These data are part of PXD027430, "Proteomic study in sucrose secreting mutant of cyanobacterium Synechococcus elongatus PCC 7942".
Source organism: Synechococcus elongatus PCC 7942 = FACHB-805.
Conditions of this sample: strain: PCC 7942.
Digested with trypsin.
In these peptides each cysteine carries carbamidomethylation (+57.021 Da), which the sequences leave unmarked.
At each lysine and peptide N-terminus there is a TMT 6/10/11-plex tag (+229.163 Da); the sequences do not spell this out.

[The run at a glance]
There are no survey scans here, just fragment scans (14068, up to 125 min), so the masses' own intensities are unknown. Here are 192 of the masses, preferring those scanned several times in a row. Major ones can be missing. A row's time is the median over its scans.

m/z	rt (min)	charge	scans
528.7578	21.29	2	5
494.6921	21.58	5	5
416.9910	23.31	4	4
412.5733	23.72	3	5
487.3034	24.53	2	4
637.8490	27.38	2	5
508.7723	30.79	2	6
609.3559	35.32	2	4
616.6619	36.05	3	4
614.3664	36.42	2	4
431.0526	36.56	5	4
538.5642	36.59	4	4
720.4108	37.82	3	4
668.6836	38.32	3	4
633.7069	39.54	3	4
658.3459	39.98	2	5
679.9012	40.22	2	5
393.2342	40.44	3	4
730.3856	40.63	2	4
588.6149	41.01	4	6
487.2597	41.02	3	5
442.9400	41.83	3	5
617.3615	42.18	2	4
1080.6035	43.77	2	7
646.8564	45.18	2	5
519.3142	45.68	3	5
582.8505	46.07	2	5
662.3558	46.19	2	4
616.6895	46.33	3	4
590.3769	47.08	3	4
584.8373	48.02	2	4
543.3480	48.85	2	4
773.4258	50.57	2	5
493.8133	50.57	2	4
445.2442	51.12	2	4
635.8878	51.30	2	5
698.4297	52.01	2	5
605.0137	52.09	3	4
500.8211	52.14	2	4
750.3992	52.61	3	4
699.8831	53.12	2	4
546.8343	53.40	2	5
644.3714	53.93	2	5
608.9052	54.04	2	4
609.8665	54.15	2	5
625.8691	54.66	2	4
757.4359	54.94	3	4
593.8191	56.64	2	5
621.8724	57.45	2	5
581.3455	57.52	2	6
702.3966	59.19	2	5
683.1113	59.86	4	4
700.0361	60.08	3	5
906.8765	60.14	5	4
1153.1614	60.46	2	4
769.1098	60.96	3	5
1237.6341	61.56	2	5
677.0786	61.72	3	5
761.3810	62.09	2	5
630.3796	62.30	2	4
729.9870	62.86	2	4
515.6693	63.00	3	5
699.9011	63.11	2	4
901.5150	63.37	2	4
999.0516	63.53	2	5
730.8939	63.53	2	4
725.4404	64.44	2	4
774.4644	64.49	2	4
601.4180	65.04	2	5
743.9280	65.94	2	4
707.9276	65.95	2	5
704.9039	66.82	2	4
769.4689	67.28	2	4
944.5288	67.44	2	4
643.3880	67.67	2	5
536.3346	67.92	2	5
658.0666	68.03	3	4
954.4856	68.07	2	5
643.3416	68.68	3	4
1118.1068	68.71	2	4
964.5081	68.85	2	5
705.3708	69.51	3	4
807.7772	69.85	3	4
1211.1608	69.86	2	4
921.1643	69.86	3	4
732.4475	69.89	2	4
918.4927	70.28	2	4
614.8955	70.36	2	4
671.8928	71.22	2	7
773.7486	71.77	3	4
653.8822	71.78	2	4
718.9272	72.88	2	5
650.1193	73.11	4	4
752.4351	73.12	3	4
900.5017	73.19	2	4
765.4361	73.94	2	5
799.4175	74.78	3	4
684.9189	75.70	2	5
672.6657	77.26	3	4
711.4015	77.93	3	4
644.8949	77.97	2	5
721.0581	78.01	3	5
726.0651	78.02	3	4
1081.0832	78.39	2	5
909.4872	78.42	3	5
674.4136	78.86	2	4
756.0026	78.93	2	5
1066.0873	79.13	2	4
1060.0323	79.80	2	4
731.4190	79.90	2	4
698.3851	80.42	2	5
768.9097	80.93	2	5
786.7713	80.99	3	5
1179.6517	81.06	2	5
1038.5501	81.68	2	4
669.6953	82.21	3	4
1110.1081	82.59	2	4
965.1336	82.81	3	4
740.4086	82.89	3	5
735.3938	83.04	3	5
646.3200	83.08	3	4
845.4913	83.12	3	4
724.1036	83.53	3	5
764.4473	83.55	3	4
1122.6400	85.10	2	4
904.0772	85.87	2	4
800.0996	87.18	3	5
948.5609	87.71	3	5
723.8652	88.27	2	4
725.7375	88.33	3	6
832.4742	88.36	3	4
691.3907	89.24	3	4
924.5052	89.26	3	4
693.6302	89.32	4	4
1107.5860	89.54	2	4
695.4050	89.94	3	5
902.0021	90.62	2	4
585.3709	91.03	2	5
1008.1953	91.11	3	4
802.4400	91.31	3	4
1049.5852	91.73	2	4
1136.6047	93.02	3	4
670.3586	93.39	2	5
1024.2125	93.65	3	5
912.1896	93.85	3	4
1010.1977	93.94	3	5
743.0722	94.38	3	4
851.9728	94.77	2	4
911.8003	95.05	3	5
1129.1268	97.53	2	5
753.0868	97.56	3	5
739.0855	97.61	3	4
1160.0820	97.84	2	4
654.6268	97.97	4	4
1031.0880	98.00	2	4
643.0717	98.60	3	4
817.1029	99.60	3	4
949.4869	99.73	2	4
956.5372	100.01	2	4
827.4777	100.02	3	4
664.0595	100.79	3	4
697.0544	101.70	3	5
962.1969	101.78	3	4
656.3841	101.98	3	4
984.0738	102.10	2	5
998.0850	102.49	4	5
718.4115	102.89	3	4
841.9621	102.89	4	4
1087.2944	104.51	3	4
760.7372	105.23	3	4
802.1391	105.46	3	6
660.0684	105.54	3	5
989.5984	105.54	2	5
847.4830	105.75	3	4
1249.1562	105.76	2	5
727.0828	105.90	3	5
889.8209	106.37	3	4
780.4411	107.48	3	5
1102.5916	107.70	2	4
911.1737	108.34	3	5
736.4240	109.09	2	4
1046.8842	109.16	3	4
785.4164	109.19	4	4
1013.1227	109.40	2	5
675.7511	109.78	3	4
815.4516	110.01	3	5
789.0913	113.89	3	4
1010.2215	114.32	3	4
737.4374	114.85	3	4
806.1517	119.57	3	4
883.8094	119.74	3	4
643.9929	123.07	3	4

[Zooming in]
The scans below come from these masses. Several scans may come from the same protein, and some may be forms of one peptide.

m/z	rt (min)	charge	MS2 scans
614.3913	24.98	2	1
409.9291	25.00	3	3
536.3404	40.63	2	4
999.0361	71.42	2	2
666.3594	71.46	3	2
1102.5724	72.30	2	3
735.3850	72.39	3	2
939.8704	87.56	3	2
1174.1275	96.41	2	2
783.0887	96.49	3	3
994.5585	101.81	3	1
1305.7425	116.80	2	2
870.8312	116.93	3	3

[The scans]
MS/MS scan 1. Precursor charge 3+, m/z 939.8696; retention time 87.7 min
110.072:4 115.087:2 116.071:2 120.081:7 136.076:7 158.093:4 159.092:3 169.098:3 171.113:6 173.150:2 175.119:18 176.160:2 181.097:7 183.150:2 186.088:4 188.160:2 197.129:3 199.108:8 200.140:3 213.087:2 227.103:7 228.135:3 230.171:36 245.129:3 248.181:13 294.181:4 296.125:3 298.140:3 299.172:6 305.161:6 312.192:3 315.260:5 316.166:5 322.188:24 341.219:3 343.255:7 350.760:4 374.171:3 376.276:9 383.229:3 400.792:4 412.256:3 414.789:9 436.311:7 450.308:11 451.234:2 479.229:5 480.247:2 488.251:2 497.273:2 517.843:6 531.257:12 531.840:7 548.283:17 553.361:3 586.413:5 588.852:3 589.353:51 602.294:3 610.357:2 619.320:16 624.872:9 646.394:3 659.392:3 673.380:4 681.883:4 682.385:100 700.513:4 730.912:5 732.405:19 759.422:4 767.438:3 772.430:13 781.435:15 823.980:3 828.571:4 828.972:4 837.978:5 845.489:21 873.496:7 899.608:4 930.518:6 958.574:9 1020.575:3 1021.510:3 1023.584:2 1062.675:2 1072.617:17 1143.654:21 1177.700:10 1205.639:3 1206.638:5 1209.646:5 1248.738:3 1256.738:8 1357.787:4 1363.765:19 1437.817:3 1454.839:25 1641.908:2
Top candidate: IKQAYDADPTLANLLLAPEFR
Confidence: 0.99
Fragment ions: y1 at 175.119; y2 at 322.188; y3 at 451.234; y4 at 548.283; y5 at 619.320; y6 at 732.405; y7 at 845.489; y8 at 958.574; y9 at 1072.617; y10 at 1143.654; y11 at 1256.738; y12 at 1357.787; y13 at 1454.839; b1 at 343.255; b2 at 700.513; b2++ at 350.760; b3 at 828.571; b3++ at 414.789; b4 at 899.608; b4++ at 450.308; b5 at 1062.675; b5++ at 531.840; b6 at 1177.700; b6++ at 589.353; b7 at 1248.738; b7++ at 624.872; b8 at 1363.765; b8++ at 682.385; b9++ at 730.912; b10++ at 781.435; b11++ at 837.978; b12++ at 873.496; b13++ at 930.518; y1-NH3 at 158.093; y2-NH3 at 305.161; y4-NH3 at 531.257; y5-NH3 at 602.294; y13-NH3 at 1437.817; b8-H2O++ at 673.380; b10-H2O++ at 772.430; b11-H2O++ at 828.972; a1 at 315.260; int AP at 169.098; int PT-CO at 171.113; int PT-H2O at 181.097; int AN at 186.088; int PT at 199.108; int NL-CO at 200.140; int DP at 213.087; int PE at 227.103; int NL at 228.135; int PTL-H2O at 294.181; int APE at 298.140; int LAN at 299.172; int PTL at 312.192; int NLL at 341.219; int PEF at 374.171; int PTLA at 383.229; int LANL at 412.256; int PTLAN at 497.273; int PTLANL at 610.357; immonium F at 120.081; immonium Y at 136.076; whole tag at 230.171

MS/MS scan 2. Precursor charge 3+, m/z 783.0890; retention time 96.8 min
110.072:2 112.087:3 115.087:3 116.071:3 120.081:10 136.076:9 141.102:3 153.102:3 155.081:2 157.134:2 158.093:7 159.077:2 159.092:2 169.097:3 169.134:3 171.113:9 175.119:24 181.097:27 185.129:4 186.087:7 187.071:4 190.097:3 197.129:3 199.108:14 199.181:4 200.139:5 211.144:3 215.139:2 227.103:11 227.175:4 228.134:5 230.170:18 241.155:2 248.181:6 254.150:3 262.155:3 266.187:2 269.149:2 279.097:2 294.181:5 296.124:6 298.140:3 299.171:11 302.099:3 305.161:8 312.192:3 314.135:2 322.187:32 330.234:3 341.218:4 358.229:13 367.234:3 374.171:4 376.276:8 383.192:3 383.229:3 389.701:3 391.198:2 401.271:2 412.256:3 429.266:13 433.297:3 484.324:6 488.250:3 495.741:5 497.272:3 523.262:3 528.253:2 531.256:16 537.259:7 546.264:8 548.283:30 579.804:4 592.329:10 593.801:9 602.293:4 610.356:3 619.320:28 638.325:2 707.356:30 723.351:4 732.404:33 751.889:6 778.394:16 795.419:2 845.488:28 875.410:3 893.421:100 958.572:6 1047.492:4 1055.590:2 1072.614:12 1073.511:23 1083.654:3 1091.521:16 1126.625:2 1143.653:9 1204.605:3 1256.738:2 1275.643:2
Against scan 1, this peptide measures about 470.34 Da lighter. The peaks in common include scan 1's y4, y5, y6, y7, y8, y9, y10 and y11. Moved by the same mass: that scan's b3 to 358.229 (b1 here), b4 to 429.266 (b2 here), b5 to 592.329 (b3 here), b6 to 707.356 (b4 here), b7 to 778.394 (b5 here).
Top candidate: QAYDADPTLANLLLAPEFR
Confidence: 0.99
Fragment ions: y1 at 175.119; y2 at 322.187; y4 at 548.283; y5 at 619.320; y6 at 732.404; y7 at 845.488; y8 at 958.572; y9 at 1072.614; y10 at 1143.653; y11 at 1256.738; b1 at 358.229; b2 at 429.266; b3 at 592.329; b4 at 707.356; b5 at 778.394; b6 at 893.421; b8 at 1091.521; b9 at 1204.605; b10 at 1275.643; y1-NH3 at 158.093; y2-NH3 at 305.161; y4-NH3 at 531.256; y5-NH3 at 602.293; y9-NH3 at 1055.590; y10-NH3 at 1126.625; b6-H2O at 875.410; b8-H2O at 1073.511; a1 at 330.234; a2 at 401.271; int AP-CO at 141.102; int LA-CO at 157.134; int DA-CO at 159.077; int AP at 169.097; int PT-CO at 171.113; int PT-H2O at 181.097; int LA at 185.129; int AN at 186.087; int DA at 187.071; int TL-H2O at 197.129; int PT at 199.108; int LL-CO at 199.181; int NL-CO at 200.139; int TL at 215.139; int PE at 227.103; int LL at 227.175; int NL at 228.134; int YD at 279.097; int PTL-H2O at 294.181; int DPT-H2O at 296.124; int APE at 298.140; int LAN at 299.171; int DAD at 302.099; int PTL at 312.192; int DPT at 314.135; int NLL at 341.218; int PEF at 374.171; int PTLA at 383.229; int LANL at 412.256; int PTLAN at 497.272; int PTLANL at 610.356; immonium R-NH3 at 112.087; immonium F at 120.081; immonium Y at 136.076; whole tag at 230.170

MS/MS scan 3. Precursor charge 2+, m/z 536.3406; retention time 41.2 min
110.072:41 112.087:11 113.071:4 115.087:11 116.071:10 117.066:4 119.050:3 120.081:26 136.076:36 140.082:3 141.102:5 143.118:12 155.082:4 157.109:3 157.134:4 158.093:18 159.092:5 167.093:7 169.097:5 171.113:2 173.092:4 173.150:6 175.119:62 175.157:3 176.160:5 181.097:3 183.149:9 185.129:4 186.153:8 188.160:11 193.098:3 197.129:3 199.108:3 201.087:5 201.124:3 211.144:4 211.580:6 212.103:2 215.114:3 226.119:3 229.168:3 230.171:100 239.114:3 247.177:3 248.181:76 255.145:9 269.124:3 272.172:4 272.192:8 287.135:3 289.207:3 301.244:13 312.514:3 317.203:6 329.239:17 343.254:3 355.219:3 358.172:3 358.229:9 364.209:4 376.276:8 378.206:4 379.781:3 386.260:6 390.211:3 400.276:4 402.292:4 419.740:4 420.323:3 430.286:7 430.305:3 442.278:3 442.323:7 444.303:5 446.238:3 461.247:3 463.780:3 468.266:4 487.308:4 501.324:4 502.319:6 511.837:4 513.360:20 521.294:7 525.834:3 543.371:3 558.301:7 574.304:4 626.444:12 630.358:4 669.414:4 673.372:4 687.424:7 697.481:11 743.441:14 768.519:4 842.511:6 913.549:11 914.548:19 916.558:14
Top candidate: VIAIAAER
Confidence: 0.99
Fragment ions: y1 at 175.119; y4 at 446.238; y6 at 630.358; y7 at 743.441; b1 at 329.239; b2 at 442.323; b3 at 513.360; b4 at 626.444; b5 at 697.481; b6 at 768.519; y1-H2O at 157.109; y1-NH3 at 158.093; y2-NH3 at 287.135; y3-NH3 at 358.172; a1 at 301.244; immonium R-NH3 at 112.087; whole tag at 230.171

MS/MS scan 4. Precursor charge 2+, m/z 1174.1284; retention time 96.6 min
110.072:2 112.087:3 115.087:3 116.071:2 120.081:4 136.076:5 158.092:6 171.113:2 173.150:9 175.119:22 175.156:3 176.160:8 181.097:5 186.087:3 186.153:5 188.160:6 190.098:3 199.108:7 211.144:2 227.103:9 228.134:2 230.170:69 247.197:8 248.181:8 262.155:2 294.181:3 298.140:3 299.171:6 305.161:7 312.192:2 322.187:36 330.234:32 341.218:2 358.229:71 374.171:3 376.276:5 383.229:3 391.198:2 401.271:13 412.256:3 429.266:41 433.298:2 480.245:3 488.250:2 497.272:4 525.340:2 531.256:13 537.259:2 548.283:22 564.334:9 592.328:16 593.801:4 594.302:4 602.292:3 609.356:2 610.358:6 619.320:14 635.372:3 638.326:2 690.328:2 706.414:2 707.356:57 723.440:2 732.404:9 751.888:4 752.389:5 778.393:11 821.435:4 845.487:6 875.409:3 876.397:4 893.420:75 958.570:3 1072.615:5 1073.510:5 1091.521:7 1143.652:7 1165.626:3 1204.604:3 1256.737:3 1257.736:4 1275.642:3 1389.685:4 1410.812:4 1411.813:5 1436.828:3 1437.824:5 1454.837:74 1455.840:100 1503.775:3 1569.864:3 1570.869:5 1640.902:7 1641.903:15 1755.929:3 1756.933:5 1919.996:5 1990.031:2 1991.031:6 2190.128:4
The same neutral mass as scan 2, in a different charge state and at about the same time. The peaks in common include scan 2's y4, y5, y6, y7, y8, y9, y10 and y11.
Top candidate: QAYDADPTLANLLLAPEFR
Confidence: 0.99
Fragment ions: y1 at 175.119; y2 at 322.187; y4 at 548.283; y5 at 619.320; y6 at 732.404; y7 at 845.487; y8 at 958.570; y9 at 1072.615; y10 at 1143.652; y11 at 1256.737; y13 at 1454.837; y14 at 1569.864; y15 at 1640.902; y16 at 1755.929; y18 at 1990.031; b1 at 358.229; b2 at 429.266; b3 at 592.328; b4 at 707.356; b5 at 778.393; b6 at 893.420; b8 at 1091.521; b9 at 1204.604; b10 at 1275.642; b11 at 1389.685; y1-NH3 at 158.092; y2-NH3 at 305.161; y4-NH3 at 531.256; y5-NH3 at 602.292; y13-H2O at 1436.828; b4-NH3 at 690.328; b6-H2O at 875.409; b6-NH3 at 876.397; b8-H2O at 1073.510; a1 at 330.234; a2 at 401.271; a3 at 564.334; precursor-NH3++ at 1165.626; int PT-CO at 171.113; int PT-H2O at 181.097; int AN at 186.087; int PT at 199.108; int PE at 227.103; int NL at 228.134; int PTL-H2O at 294.181; int APE at 298.140; int LAN at 299.171; int PTL at 312.192; int NLL at 341.218; int PEF at 374.171; int PTLA at 383.229; int LANL at 412.256; int PTLAN at 497.272; int PTLANL at 610.358; immonium R-NH3 at 112.087; immonium F at 120.081; immonium Y at 136.076; whole tag at 230.170; y11 iso1 at 1257.736; y13 iso1 at 1455.840; y14 iso1 at 1570.869; y16 iso1 at 1756.933

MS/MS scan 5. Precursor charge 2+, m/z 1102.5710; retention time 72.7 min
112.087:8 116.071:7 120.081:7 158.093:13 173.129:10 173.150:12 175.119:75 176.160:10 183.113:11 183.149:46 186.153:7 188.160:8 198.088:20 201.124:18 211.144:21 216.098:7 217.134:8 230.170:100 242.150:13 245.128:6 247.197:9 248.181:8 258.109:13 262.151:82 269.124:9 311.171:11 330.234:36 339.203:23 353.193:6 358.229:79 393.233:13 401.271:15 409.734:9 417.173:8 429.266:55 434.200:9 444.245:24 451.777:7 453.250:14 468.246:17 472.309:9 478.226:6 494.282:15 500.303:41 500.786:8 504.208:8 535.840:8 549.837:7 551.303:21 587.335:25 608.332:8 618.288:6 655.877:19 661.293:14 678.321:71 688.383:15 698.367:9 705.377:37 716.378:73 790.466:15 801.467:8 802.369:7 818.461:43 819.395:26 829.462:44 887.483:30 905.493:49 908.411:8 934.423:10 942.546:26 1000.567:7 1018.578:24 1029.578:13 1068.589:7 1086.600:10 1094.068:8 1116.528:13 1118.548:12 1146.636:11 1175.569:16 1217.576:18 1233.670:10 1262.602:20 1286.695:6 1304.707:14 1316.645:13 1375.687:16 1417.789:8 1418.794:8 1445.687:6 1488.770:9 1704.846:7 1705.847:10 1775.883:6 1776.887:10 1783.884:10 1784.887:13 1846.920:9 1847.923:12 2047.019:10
Top candidate: QAASEILSGPITEPFSGDR
Confidence: 0.99
Fragment ions: y1 at 175.119; y4 at 434.200; y6 at 678.321; y8 at 908.411; y10 at 1118.548; y11 at 1175.569; y12 at 1262.602; y13 at 1375.687; y14 at 1488.770; y16 at 1704.846; y17 at 1775.883; y18 at 1846.920; b1 at 358.229; b2 at 429.266; b3 at 500.303; b4 at 587.335; b5 at 716.378; b6 at 829.462; b7 at 942.546; b8 at 1029.578; b9 at 1086.600; y1-NH3 at 158.093; y4-NH3 at 417.173; y6-NH3 at 661.293; b5-H2O at 698.367; b9-H2O at 1068.589; a1 at 330.234; a2 at 401.271; a3 at 472.309; a5 at 688.383; a6 at 801.467; precursor-NH3++ at 1094.068; int LS-CO at 173.129; int LS-H2O at 183.113; int PI-CO at 183.149; int LS at 201.124; int PI at 211.144; int PF-CO at 217.134; int PF at 245.128; int PFSGD at 504.208; immonium R-NH3 at 112.087; immonium F at 120.081; whole tag at 230.170; y16 iso1 at 1705.847; y17 iso1 at 1776.887; y18 iso1 at 1847.923

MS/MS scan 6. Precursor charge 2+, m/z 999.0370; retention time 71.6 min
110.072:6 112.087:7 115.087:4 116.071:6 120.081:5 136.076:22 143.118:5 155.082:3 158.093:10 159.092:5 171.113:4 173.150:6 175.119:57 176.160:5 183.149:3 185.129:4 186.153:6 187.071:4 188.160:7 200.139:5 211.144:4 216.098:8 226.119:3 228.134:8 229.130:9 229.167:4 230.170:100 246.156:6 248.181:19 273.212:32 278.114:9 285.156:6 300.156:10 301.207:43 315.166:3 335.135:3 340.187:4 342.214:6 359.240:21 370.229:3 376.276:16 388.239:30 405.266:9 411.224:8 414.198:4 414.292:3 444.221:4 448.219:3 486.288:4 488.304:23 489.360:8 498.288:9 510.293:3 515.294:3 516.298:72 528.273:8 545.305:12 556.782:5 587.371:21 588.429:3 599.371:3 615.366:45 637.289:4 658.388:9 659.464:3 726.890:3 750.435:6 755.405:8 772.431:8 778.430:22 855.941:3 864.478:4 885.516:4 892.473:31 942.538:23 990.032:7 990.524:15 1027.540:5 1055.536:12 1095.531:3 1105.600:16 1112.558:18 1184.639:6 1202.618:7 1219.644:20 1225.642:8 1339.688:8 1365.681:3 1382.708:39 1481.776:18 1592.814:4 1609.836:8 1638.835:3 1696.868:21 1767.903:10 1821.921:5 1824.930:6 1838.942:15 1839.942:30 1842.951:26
Top candidate: ASQVYNYGLNLGELAR
Confidence: 0.99
Fragment ions: y1 at 175.119; y2 at 246.156; y3 at 359.240; y5 at 545.305; y6 at 658.388; y7 at 772.431; y8 at 885.516; y9 at 942.538; y10 at 1105.600; y11 at 1219.644; y12 at 1382.708; y13 at 1481.776; y14 at 1609.836; y15 at 1696.868; b1 at 301.207; b2 at 388.239; b3 at 516.298; b4 at 615.366; b5 at 778.430; b6 at 892.473; b7 at 1055.536; b8 at 1112.558; b9 at 1225.642; b10 at 1339.688; b13 at 1638.835; y1-NH3 at 158.093; y2-NH3 at 229.130; y3-NH3 at 342.214; y5-NH3 at 528.273; y7-NH3 at 755.405; y11-NH3 at 1202.618; y12-NH3 at 1365.681; y14-NH3 at 1592.814; b2-H2O at 370.229; b3-H2O at 498.288; b8-NH3 at 1095.531; a1 at 273.212; a3 at 488.304; a4 at 587.371; a5 at 750.435; a6 at 864.478; a7 at 1027.540; precursor-H2O++ at 990.032; precursor-NH3++ at 990.524; int GL-CO at 143.118; int GL at 171.113; int LA at 185.129; int GE at 187.071; int QV-CO at 200.139; int SQ at 216.098; int QV at 228.134; int YN at 278.114; int GLN at 285.156; int LGE at 300.156; int SQV at 315.166; int NYG at 335.135; int NLGE at 414.198; int NYGL at 448.219; immonium R-NH3 at 112.087; immonium Y at 136.076; whole tag at 230.170

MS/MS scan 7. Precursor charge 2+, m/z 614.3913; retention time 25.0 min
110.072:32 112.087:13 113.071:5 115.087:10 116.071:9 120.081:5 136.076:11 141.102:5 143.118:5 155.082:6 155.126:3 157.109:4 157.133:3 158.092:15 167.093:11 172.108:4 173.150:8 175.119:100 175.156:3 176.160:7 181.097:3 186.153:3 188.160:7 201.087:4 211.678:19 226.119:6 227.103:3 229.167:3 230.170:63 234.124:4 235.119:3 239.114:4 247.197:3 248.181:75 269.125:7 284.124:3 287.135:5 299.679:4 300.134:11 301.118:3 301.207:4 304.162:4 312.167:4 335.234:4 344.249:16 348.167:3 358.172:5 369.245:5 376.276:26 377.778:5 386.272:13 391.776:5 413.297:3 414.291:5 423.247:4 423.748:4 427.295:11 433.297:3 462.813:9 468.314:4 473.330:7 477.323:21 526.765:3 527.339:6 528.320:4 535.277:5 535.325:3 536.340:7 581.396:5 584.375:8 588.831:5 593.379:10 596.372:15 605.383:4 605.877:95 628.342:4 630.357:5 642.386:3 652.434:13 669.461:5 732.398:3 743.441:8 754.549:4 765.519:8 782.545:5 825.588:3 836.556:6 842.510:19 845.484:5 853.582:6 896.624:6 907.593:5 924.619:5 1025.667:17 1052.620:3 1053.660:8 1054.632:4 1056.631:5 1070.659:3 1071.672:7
Compared with scan 3, the neutral mass is about 156.10 Da heavier. The peaks in common include scan 3's y1, y6 and y7. Moved by the same mass: that scan's b3 to 669.461 (b4 here), b4 to 782.545 (b5 here), b5 to 853.582 (b6 here), b6 to 924.619 (b7 here).
Top candidate: RVIAIAAER
Confidence: 0.99
Fragment ions: y1 at 175.119; y2 at 304.162; y6 at 630.357; y7 at 743.441; y8 at 842.510; b1 at 386.272; b4 at 669.461; b4++ at 335.234; b5 at 782.545; b5++ at 391.776; b6 at 853.582; b6++ at 427.295; b7 at 924.619; b7++ at 462.813; b8 at 1053.660; b8++ at 527.339; y1-H2O at 157.109; y1-NH3 at 158.092; y2-NH3 at 287.135; y3-NH3 at 358.172; b2-NH3 at 468.314; b3-NH3 at 581.396; b4-NH3 at 652.434; b5-NH3 at 765.519; b6-NH3 at 836.556; b7-NH3 at 907.593; a5 at 754.549; a6 at 825.588; a7 at 896.624; a8 at 1025.667; precursor-H2O++ at 605.383; precursor-NH3++ at 605.877; immonium R-NH3 at 112.087; whole tag at 230.170

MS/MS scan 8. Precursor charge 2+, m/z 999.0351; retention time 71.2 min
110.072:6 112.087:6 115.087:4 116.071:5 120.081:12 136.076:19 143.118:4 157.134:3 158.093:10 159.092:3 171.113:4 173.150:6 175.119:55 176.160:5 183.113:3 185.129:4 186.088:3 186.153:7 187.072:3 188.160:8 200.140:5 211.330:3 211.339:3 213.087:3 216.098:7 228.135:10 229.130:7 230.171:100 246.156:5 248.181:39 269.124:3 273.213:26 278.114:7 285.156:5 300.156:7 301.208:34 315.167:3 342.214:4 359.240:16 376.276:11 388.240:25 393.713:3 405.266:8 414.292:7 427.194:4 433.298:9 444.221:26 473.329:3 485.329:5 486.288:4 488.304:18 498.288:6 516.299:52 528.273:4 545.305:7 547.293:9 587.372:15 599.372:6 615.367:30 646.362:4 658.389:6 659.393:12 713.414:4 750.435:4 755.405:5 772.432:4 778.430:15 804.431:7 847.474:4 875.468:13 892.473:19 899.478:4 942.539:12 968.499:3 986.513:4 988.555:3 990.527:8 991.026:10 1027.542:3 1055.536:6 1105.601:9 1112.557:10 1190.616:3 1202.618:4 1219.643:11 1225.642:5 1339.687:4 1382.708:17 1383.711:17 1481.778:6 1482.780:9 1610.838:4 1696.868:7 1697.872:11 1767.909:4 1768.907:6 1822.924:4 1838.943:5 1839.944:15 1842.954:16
Same precursor as scan 6 and at about the same time. Shared peaks include scan 6's y6, y7, y9, y10, y11, y12, y13 and y15.
Top candidate: ASQVYNYGLNLGELAR
Confidence: 0.99
Fragment ions: y1 at 175.119; y2 at 246.156; y3 at 359.240; y5 at 545.305; y6 at 658.389; y7 at 772.432; y9 at 942.539; y10 at 1105.601; y11 at 1219.643; y12 at 1382.708; y13 at 1481.778; y15 at 1696.868; b1 at 301.208; b2 at 388.240; b3 at 516.299; b4 at 615.367; b5 at 778.430; b6 at 892.473; b7 at 1055.536; b8 at 1112.557; b9 at 1225.642; b10 at 1339.687; y1-NH3 at 158.093; y2-NH3 at 229.130; y3-NH3 at 342.214; y5-NH3 at 528.273; y7-NH3 at 755.405; y11-NH3 at 1202.618; b3-H2O at 498.288; a1 at 273.213; a3 at 488.304; a4 at 587.372; a5 at 750.435; a7 at 1027.542; precursor-NH3++ at 990.527; int GL-CO at 143.118; int LA-CO at 157.134; int GL at 171.113; int LA at 185.129; int GE at 187.072; int QV-CO at 200.140; int SQ at 216.098; int QV at 228.135; int YN at 278.114; int GLN at 285.156; int LGE at 300.156; int SQV at 315.167; immonium R-NH3 at 112.087; immonium Y at 136.076; whole tag at 230.171; precursor-NH3++ iso1 at 991.026; y12 iso1 at 1383.711; y13 iso1 at 1482.780; y15 iso1 at 1697.872

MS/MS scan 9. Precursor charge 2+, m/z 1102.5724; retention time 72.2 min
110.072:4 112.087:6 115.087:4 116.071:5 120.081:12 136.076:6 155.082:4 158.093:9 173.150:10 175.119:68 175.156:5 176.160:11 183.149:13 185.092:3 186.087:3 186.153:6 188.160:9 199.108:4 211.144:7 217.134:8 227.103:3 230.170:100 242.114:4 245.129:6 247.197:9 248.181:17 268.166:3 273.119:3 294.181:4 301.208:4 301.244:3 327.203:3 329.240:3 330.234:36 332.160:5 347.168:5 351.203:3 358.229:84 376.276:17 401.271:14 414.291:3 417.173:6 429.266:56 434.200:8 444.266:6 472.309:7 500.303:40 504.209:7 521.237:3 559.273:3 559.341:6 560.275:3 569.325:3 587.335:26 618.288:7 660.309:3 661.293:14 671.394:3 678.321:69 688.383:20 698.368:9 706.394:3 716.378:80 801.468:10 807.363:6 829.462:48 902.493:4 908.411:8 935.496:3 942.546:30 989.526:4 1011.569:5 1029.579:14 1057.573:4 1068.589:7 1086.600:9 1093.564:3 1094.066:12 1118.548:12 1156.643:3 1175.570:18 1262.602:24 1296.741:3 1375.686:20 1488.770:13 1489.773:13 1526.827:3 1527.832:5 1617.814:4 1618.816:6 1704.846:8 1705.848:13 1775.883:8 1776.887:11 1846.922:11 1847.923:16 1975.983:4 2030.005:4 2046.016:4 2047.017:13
Same precursor as scan 5 and at about the same time. Shared peaks include scan 5's y10, y11, y12, y13, y14, y16, y17 and y18.
Top candidate: QAASEILSGPITEPFSGDR
Confidence: 0.99
Fragment ions: y1 at 175.119; y3 at 347.168; y4 at 434.200; y6 at 678.321; y7 at 807.363; y8 at 908.411; y10 at 1118.548; y11 at 1175.570; y12 at 1262.602; y13 at 1375.686; y14 at 1488.770; y15 at 1617.814; y16 at 1704.846; y17 at 1775.883; y18 at 1846.922; b1 at 358.229; b2 at 429.266; b3 at 500.303; b4 at 587.335; b5 at 716.378; b6 at 829.462; b7 at 942.546; b8 at 1029.579; b9 at 1086.600; b11 at 1296.741; b13 at 1526.827; y1-NH3 at 158.093; y2-NH3 at 273.119; y4-NH3 at 417.173; y6-H2O at 660.309; y6-NH3 at 661.293; b4-H2O at 569.325; b5-H2O at 698.368; b8-H2O at 1011.569; b9-H2O at 1068.589; a1 at 330.234; a2 at 401.271; a3 at 472.309; a4 at 559.341; a5 at 688.383; a6 at 801.468; precursor-H2O++ at 1093.564; precursor-NH3++ at 1094.066; int GP at 155.082; int PI-CO at 183.149; int EP-CO at 199.108; int PI at 211.144; int PF-CO at 217.134; int EP at 227.103; int SGP at 242.114; int PF at 245.129; int GPI at 268.166; int PFS at 332.160; int PFSGD at 504.209; immonium R-NH3 at 112.087; immonium F at 120.081; whole tag at 230.170; y14 iso1 at 1489.773; b13 iso1 at 1527.832; y15 iso1 at 1618.816; y16 iso1 at 1705.848; y17 iso1 at 1776.887; y18 iso1 at 1847.923

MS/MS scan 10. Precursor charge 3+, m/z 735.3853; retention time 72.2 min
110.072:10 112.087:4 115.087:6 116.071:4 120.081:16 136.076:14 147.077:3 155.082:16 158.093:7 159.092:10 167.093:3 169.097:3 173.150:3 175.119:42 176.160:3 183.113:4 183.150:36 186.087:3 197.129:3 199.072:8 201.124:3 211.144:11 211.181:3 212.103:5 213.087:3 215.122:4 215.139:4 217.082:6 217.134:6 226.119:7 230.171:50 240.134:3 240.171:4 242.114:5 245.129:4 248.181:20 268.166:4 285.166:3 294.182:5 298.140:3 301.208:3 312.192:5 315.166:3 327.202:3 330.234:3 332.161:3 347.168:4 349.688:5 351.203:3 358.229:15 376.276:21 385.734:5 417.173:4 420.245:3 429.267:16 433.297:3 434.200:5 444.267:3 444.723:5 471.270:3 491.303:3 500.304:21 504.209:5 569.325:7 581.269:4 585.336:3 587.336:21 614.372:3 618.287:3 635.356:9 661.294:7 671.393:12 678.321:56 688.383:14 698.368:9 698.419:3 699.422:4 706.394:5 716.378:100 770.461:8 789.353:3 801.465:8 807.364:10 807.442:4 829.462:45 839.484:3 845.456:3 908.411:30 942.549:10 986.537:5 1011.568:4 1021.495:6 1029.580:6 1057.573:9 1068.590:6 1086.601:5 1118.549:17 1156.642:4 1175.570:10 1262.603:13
Same neutral mass as scan 9, at another charge and at about the same time. Recurring here: that scan's y3, y4, y6, y7, y8, y10, y11 and y12.
Top candidate: QAASEILSGPITEPFSGDR
Confidence: 0.99
Fragment ions: y1 at 175.119; y3 at 347.168; y4 at 434.200; y5 at 581.269; y6 at 678.321; y7 at 807.364; y8 at 908.411; y9 at 1021.495; y10 at 1118.549; y11 at 1175.570; y12 at 1262.603; b1 at 358.229; b2 at 429.267; b3 at 500.304; b4 at 587.336; b5 at 716.378; b6 at 829.462; b7 at 942.549; b8 at 1029.580; b9 at 1086.601; y1-NH3 at 158.093; y4-NH3 at 417.173; y6-NH3 at 661.294; y7-H2O at 789.353; b4-H2O at 569.325; b5-H2O at 698.368; b8-H2O at 1011.568; b9-H2O at 1068.590; a1 at 330.234; a5 at 688.383; a6 at 801.465; int GP at 155.082; int LS-H2O at 183.113; int PI-CO at 183.150; int IT-H2O at 197.129; int SE-H2O at 199.072; int LS at 201.124; int PI at 211.144; int IT at 215.139; int SE at 217.082; int PF-CO at 217.134; int SGP at 242.114; int PF at 245.129; int GPI at 268.166; int PIT-H2O at 294.182; int PIT at 312.192; int PFS at 332.161; int PFSGD at 504.209; immonium R-NH3 at 112.087; immonium F at 120.081; whole tag at 230.171

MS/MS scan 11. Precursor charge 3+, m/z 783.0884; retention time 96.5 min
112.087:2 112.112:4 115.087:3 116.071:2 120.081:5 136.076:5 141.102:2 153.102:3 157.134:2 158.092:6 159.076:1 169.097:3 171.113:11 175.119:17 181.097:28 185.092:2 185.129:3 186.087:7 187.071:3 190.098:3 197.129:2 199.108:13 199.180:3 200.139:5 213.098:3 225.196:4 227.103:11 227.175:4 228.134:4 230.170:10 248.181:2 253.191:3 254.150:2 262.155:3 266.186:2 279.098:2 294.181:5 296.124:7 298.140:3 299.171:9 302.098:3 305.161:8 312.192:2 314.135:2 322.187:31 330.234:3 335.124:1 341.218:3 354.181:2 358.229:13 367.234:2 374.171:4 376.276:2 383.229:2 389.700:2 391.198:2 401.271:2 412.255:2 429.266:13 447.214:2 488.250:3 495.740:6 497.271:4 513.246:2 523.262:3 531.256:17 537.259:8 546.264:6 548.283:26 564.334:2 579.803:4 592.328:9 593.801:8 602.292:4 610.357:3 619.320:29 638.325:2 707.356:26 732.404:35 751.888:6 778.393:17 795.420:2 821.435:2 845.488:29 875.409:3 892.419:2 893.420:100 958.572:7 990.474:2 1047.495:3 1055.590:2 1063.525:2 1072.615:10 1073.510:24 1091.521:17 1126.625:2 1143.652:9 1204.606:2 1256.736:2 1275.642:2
Same neutral mass as scan 4, in a different charge state and at about the same time. The peaks in common include that scan's y4, y5, y6, y7, y8, y9, y10 and y11.
Top candidate: QAYDADPTLANLLLAPEFR
Confidence: 0.99
Fragment ions: y1 at 175.119; y2 at 322.187; y4 at 548.283; y5 at 619.320; y6 at 732.404; y7 at 845.488; y8 at 958.572; y9 at 1072.615; y10 at 1143.652; y11 at 1256.736; b1 at 358.229; b2 at 429.266; b3 at 592.328; b4 at 707.356; b5 at 778.393; b6 at 893.420; b7 at 990.474; b8 at 1091.521; b9 at 1204.606; b10 at 1275.642; y1-NH3 at 158.092; y2-NH3 at 305.161; y4-NH3 at 531.256; y5-NH3 at 602.292; y9-NH3 at 1055.590; y10-NH3 at 1126.625; b6-H2O at 875.409; b8-H2O at 1073.510; a1 at 330.234; a2 at 401.271; a3 at 564.334; a8 at 1063.525; int AP-CO at 141.102; int LA-CO at 157.134; int DA-CO at 159.076; int AP at 169.097; int PT-CO at 171.113; int PT-H2O at 181.097; int LA at 185.129; int AN at 186.087; int DA at 187.071; int PT at 199.108; int LL-CO at 199.180; int NL-CO at 200.139; int PE at 227.103; int LL at 227.175; int NL at 228.134; int YD at 279.098; int PTL-H2O at 294.181; int DPT-H2O at 296.124; int APE at 298.140; int LAN at 299.171; int DAD at 302.098; int PTL at 312.192; int DPT at 314.135; int NLL at 341.218; int PEF at 374.171; int PTLA at 383.229; int LANL at 412.255; int PTLAN at 497.271; int PTLANL at 610.357; immonium R-NH3 at 112.087; immonium F at 120.081; immonium Y at 136.076; whole tag at 230.170

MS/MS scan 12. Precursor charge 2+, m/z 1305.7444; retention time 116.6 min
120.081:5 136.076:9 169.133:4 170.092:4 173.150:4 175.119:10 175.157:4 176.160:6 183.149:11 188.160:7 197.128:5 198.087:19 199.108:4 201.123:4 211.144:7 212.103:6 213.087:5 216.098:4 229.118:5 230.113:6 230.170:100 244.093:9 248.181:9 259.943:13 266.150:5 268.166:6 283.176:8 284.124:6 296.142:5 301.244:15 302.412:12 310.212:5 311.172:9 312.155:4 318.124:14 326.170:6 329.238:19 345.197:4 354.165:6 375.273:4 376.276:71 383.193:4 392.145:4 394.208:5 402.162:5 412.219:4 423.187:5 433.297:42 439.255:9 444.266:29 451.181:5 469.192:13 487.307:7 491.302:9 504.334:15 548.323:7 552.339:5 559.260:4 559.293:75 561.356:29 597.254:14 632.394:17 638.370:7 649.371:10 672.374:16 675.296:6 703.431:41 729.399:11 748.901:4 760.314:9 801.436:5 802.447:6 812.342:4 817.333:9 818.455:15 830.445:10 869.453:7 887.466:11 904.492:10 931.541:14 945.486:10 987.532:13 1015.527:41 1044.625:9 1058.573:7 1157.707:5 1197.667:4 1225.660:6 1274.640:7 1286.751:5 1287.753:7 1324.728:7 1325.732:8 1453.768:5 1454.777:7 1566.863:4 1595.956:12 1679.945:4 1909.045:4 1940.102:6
Top candidate: VDDLGTGQPLVELILDAAGQK
Confidence: 0.50
Next best: VDDLGTGQPLVELIIDAAGQK (prob. 0.50)
I/L variants: identical fragment masses.
Fragment ions (best match): y1 at 376.276; y2 at 504.334; y3 at 561.356; y4 at 632.394; y5 at 703.431; y6 at 818.455; y7 at 931.541; y8 at 1044.625; y9 at 1157.707; y10 at 1286.751; y13 at 1595.956; b1 at 329.238; b2 at 444.266; b3 at 559.293; b4 at 672.374; b5 at 729.399; b6 at 830.445; b7 at 887.466; b8 at 1015.527; b10 at 1225.660; b11 at 1324.728; b12 at 1453.768; b13 at 1566.863; b14 at 1679.945; y2-NH3 at 487.307; y6-NH3 at 801.436; b7-H2O at 869.453; a1 at 301.244; a6 at 802.447; a8 at 987.532; a10 at 1197.667; int PL-CO at 183.149; int GTG-H2O at 198.087; int DL-CO at 201.123; int PL at 211.144; int GTG at 216.098; int DL at 229.118; int PLV at 310.212; int PLVE at 439.255; int PLVEL at 552.339; whole tag at 230.170; y10 iso1 at 1287.753; b11 iso1 at 1325.732; b12 iso1 at 1454.777

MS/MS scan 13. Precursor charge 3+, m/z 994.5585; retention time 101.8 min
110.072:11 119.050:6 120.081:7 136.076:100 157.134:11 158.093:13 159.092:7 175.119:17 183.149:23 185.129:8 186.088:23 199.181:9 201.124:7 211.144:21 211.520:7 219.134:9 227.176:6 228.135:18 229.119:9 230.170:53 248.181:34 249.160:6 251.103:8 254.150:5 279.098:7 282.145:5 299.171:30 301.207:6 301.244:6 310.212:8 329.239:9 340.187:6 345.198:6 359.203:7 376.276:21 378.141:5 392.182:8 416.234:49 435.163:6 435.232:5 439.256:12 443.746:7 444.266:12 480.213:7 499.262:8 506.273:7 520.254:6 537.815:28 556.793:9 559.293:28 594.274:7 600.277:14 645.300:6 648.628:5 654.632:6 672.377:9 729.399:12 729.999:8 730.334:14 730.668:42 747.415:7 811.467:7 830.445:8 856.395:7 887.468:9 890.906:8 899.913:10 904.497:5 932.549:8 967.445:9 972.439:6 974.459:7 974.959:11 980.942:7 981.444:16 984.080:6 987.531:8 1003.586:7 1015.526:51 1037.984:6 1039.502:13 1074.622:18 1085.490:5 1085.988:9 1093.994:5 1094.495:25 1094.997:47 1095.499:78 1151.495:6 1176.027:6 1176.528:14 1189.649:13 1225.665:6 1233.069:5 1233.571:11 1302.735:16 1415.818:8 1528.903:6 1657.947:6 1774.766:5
Top candidate: VDDLGTGQPLVELILDAAGQKGTGR
Confidence: 0.50
Next best: VDDLGTGQPLVELIIDAAGQKGTGR (prob. 0.50)
I/L variants: identical fragment masses.
Fragment ions (best match): y1 at 175.119; y7 at 932.549; y8 at 1003.586; y9 at 1074.622; y9++ at 537.815; y10 at 1189.649; y11 at 1302.735; y12 at 1415.818; y13 at 1528.903; y14 at 1657.947; y17++ at 984.080; b1 at 329.239; b2 at 444.266; b3 at 559.293; b4 at 672.377; b5 at 729.399; b6 at 830.445; b7 at 887.468; b8 at 1015.526; b10 at 1225.665; y1-NH3 at 158.093; a1 at 301.244; a8 at 987.531; int PLV at 310.212; int PLVE at 439.256; whole tag at 230.170

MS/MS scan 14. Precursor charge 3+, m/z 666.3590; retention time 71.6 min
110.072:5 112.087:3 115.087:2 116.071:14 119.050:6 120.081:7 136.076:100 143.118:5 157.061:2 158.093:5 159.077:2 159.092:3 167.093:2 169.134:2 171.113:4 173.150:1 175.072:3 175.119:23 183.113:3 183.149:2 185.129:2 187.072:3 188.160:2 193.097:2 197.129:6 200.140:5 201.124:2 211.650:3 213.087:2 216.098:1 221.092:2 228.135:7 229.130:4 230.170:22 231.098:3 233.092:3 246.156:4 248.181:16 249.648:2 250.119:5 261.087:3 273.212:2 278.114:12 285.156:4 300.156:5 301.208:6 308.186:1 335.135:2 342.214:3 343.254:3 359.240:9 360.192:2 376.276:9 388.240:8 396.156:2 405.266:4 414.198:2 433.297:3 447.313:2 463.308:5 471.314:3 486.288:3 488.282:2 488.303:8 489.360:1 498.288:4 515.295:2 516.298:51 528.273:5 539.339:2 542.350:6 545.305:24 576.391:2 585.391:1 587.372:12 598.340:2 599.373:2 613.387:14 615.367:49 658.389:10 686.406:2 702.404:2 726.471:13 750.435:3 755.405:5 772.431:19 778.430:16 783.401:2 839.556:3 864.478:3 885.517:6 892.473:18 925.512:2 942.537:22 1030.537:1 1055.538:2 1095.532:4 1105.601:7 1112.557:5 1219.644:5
Same neutral mass as scan 8, in a different charge state and at about the same time. Recurring here: scan 8's y2, y3, y5, y6, y7, y9, y10 and y11.
Top candidate: ASQVYNYGLNLGELAR
Confidence: 0.99
Fragment ions: y1 at 175.119; y2 at 246.156; y3 at 359.240; y4 at 488.282; y5 at 545.305; y6 at 658.389; y7 at 772.431; y8 at 885.517; y9 at 942.537; y10 at 1105.601; y11 at 1219.644; b1 at 301.208; b2 at 388.240; b3 at 516.298; b4 at 615.367; b5 at 778.430; b6 at 892.473; b7 at 1055.538; b8 at 1112.557; y1-NH3 at 158.093; y2-NH3 at 229.130; y3-NH3 at 342.214; y5-NH3 at 528.273; y7-NH3 at 755.405; y9-NH3 at 925.512; b3-H2O at 498.288; b4-NH3 at 598.340; b8-NH3 at 1095.532; a1 at 273.212; a3 at 488.303; a4 at 587.372; a5 at 750.435; a6 at 864.478; int GL-CO at 143.118; int GE-CO at 159.077; int GL at 171.113; int LA at 185.129; int GE at 187.072; int YG-CO at 193.097; int QV-CO at 200.140; int SQ at 216.098; int YG at 221.092; int QV at 228.135; int YN-CO at 250.119; int YN at 278.114; int GLN at 285.156; int LGE at 300.156; int NYG at 335.135; int NLGE at 414.198; immonium R-NH3 at 112.087; immonium Y at 136.076; whole tag at 230.170

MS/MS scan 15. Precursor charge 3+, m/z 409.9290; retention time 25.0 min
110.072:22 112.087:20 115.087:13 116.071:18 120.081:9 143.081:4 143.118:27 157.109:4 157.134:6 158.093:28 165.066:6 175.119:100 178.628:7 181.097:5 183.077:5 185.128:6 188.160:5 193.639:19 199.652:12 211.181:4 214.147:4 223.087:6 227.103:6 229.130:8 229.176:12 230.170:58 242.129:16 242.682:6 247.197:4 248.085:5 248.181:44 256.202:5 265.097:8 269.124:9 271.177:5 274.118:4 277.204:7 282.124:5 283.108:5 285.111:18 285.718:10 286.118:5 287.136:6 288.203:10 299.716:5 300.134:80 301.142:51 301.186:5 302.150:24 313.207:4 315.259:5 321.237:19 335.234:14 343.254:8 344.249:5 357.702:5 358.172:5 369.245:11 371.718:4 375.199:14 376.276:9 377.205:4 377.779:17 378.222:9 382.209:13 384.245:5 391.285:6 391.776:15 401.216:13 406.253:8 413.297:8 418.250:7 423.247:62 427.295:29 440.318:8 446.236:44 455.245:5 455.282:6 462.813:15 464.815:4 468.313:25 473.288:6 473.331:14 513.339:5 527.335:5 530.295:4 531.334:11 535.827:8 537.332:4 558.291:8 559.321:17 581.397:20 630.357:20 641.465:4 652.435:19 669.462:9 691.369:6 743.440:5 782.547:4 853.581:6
The same neutral mass as scan 7, in a different charge state and at about the same time. Shared peaks include scan 7's b5++, b6, b6++, b7++, b8++, y1, y6 and y7.
Top candidate: RVIAIAAER
Confidence: 0.99
Fragment ions: y1 at 175.119; y3 at 375.199; y4 at 446.236; y5 at 559.321; y6 at 630.357; y7 at 743.440; b1++ at 193.639; b3++ at 299.716; b4 at 669.462; b4++ at 335.234; b5 at 782.547; b5++ at 391.776; b6 at 853.581; b6++ at 427.295; b7++ at 462.813; b8++ at 527.335; y1-H2O at 157.109; y1-NH3 at 158.093; y2-NH3 at 287.136; y3-NH3 at 358.172; b2-NH3 at 468.313; b3-NH3 at 581.397; b4-NH3 at 652.435; a4 at 641.465; immonium R-NH3 at 112.087; whole tag at 230.170

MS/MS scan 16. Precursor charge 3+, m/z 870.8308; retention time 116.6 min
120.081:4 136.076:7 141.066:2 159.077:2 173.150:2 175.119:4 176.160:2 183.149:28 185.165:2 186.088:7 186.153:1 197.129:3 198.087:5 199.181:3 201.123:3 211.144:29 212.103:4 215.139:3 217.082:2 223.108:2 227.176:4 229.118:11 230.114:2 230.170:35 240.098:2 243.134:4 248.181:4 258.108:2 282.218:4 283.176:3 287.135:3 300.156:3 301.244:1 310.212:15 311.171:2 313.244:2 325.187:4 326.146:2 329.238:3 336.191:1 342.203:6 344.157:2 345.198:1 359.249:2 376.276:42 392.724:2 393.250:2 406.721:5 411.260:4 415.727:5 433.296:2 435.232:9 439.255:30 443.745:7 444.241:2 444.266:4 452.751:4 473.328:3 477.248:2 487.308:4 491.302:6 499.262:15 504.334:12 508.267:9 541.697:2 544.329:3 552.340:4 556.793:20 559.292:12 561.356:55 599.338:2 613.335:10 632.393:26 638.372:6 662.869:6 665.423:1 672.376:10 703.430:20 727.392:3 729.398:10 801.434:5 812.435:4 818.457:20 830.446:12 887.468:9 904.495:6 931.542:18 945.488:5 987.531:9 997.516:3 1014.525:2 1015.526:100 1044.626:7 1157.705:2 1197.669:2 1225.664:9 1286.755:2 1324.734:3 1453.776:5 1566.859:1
Top candidate: VDDLGTGQPLVELILDAAGQK
Confidence: 0.50
Next best: VDDLGTGQPLVELIIDAAGQK (prob. 0.50)
I/L variants: identical fragment masses.
Fragment ions (best match): y1 at 376.276; y2 at 504.334; y3 at 561.356; y4 at 632.393; y5 at 703.430; y6 at 818.457; y7 at 931.542; y8 at 1044.626; y9 at 1157.705; y10 at 1286.755; b1 at 329.238; b2 at 444.266; b3 at 559.292; b4 at 672.376; b5 at 729.398; b6 at 830.446; b7 at 887.468; b8 at 1015.526; b10 at 1225.664; b11 at 1324.734; b12 at 1453.776; b13 at 1566.859; y1-NH3 at 359.249; y2-NH3 at 487.308; y3-NH3 at 544.329; y6-NH3 at 801.434; b6-H2O at 812.435; b8-H2O at 997.516; a1 at 301.244; a8 at 987.531; a10 at 1197.669; int GT-H2O at 141.066; int GT at 159.077; int PL-CO at 183.149; int GQ at 186.088; int LI-CO at 199.181; int DL-CO at 201.123; int PL at 211.144; int EL-CO at 215.139; int LI at 227.176; int DL at 229.118; int EL at 243.134; int DAA at 258.108; int TGQ at 287.135; int LDA at 300.156; int PLV at 310.212; int LVE at 342.203; int GTGQ at 344.157; int PLVE at 439.255; int PLVEL at 552.340; int PLVELI at 665.423; whole tag at 230.170

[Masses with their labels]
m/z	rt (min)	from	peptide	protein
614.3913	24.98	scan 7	RVIAIAAER	gnd
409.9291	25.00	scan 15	RVIAIAAER	gnd
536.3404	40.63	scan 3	VIAIAAER	gnd
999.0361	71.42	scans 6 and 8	ASQVYNYGLNLGELAR	gnd
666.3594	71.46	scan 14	ASQVYNYGLNLGELAR	gnd
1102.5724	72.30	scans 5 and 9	QAASEILSGPITEPFSGDR	gnd
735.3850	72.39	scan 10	QAASEILSGPITEPFSGDR	gnd
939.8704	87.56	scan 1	IKQAYDADPTLANLLLAPEFR	gnd
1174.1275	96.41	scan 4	QAYDADPTLANLLLAPEFR	gnd
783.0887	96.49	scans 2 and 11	QAYDADPTLANLLLAPEFR	gnd
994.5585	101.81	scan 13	VDDLGTGQPLVELILDAAGQKGTGR (I or L uncertain)	gnd
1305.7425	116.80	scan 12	VDDLGTGQPLVELILDAAGQK (I or L uncertain)	gnd
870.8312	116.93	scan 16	VDDLGTGQPLVELILDAAGQK (I or L uncertain)	gnd

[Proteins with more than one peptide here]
- Scans 1, 2, 3, 4, 5, 6, 7, 8, 9, 10, 11, 12, 13, 14, 15 and 16: 8 peptides of 6-phosphogluconate dehydrogenase, decarboxylating (gnd, P21577). These scans cover residues 243-267, 300-318, 347-362, 378-398 and 410-418 of its 471 residues.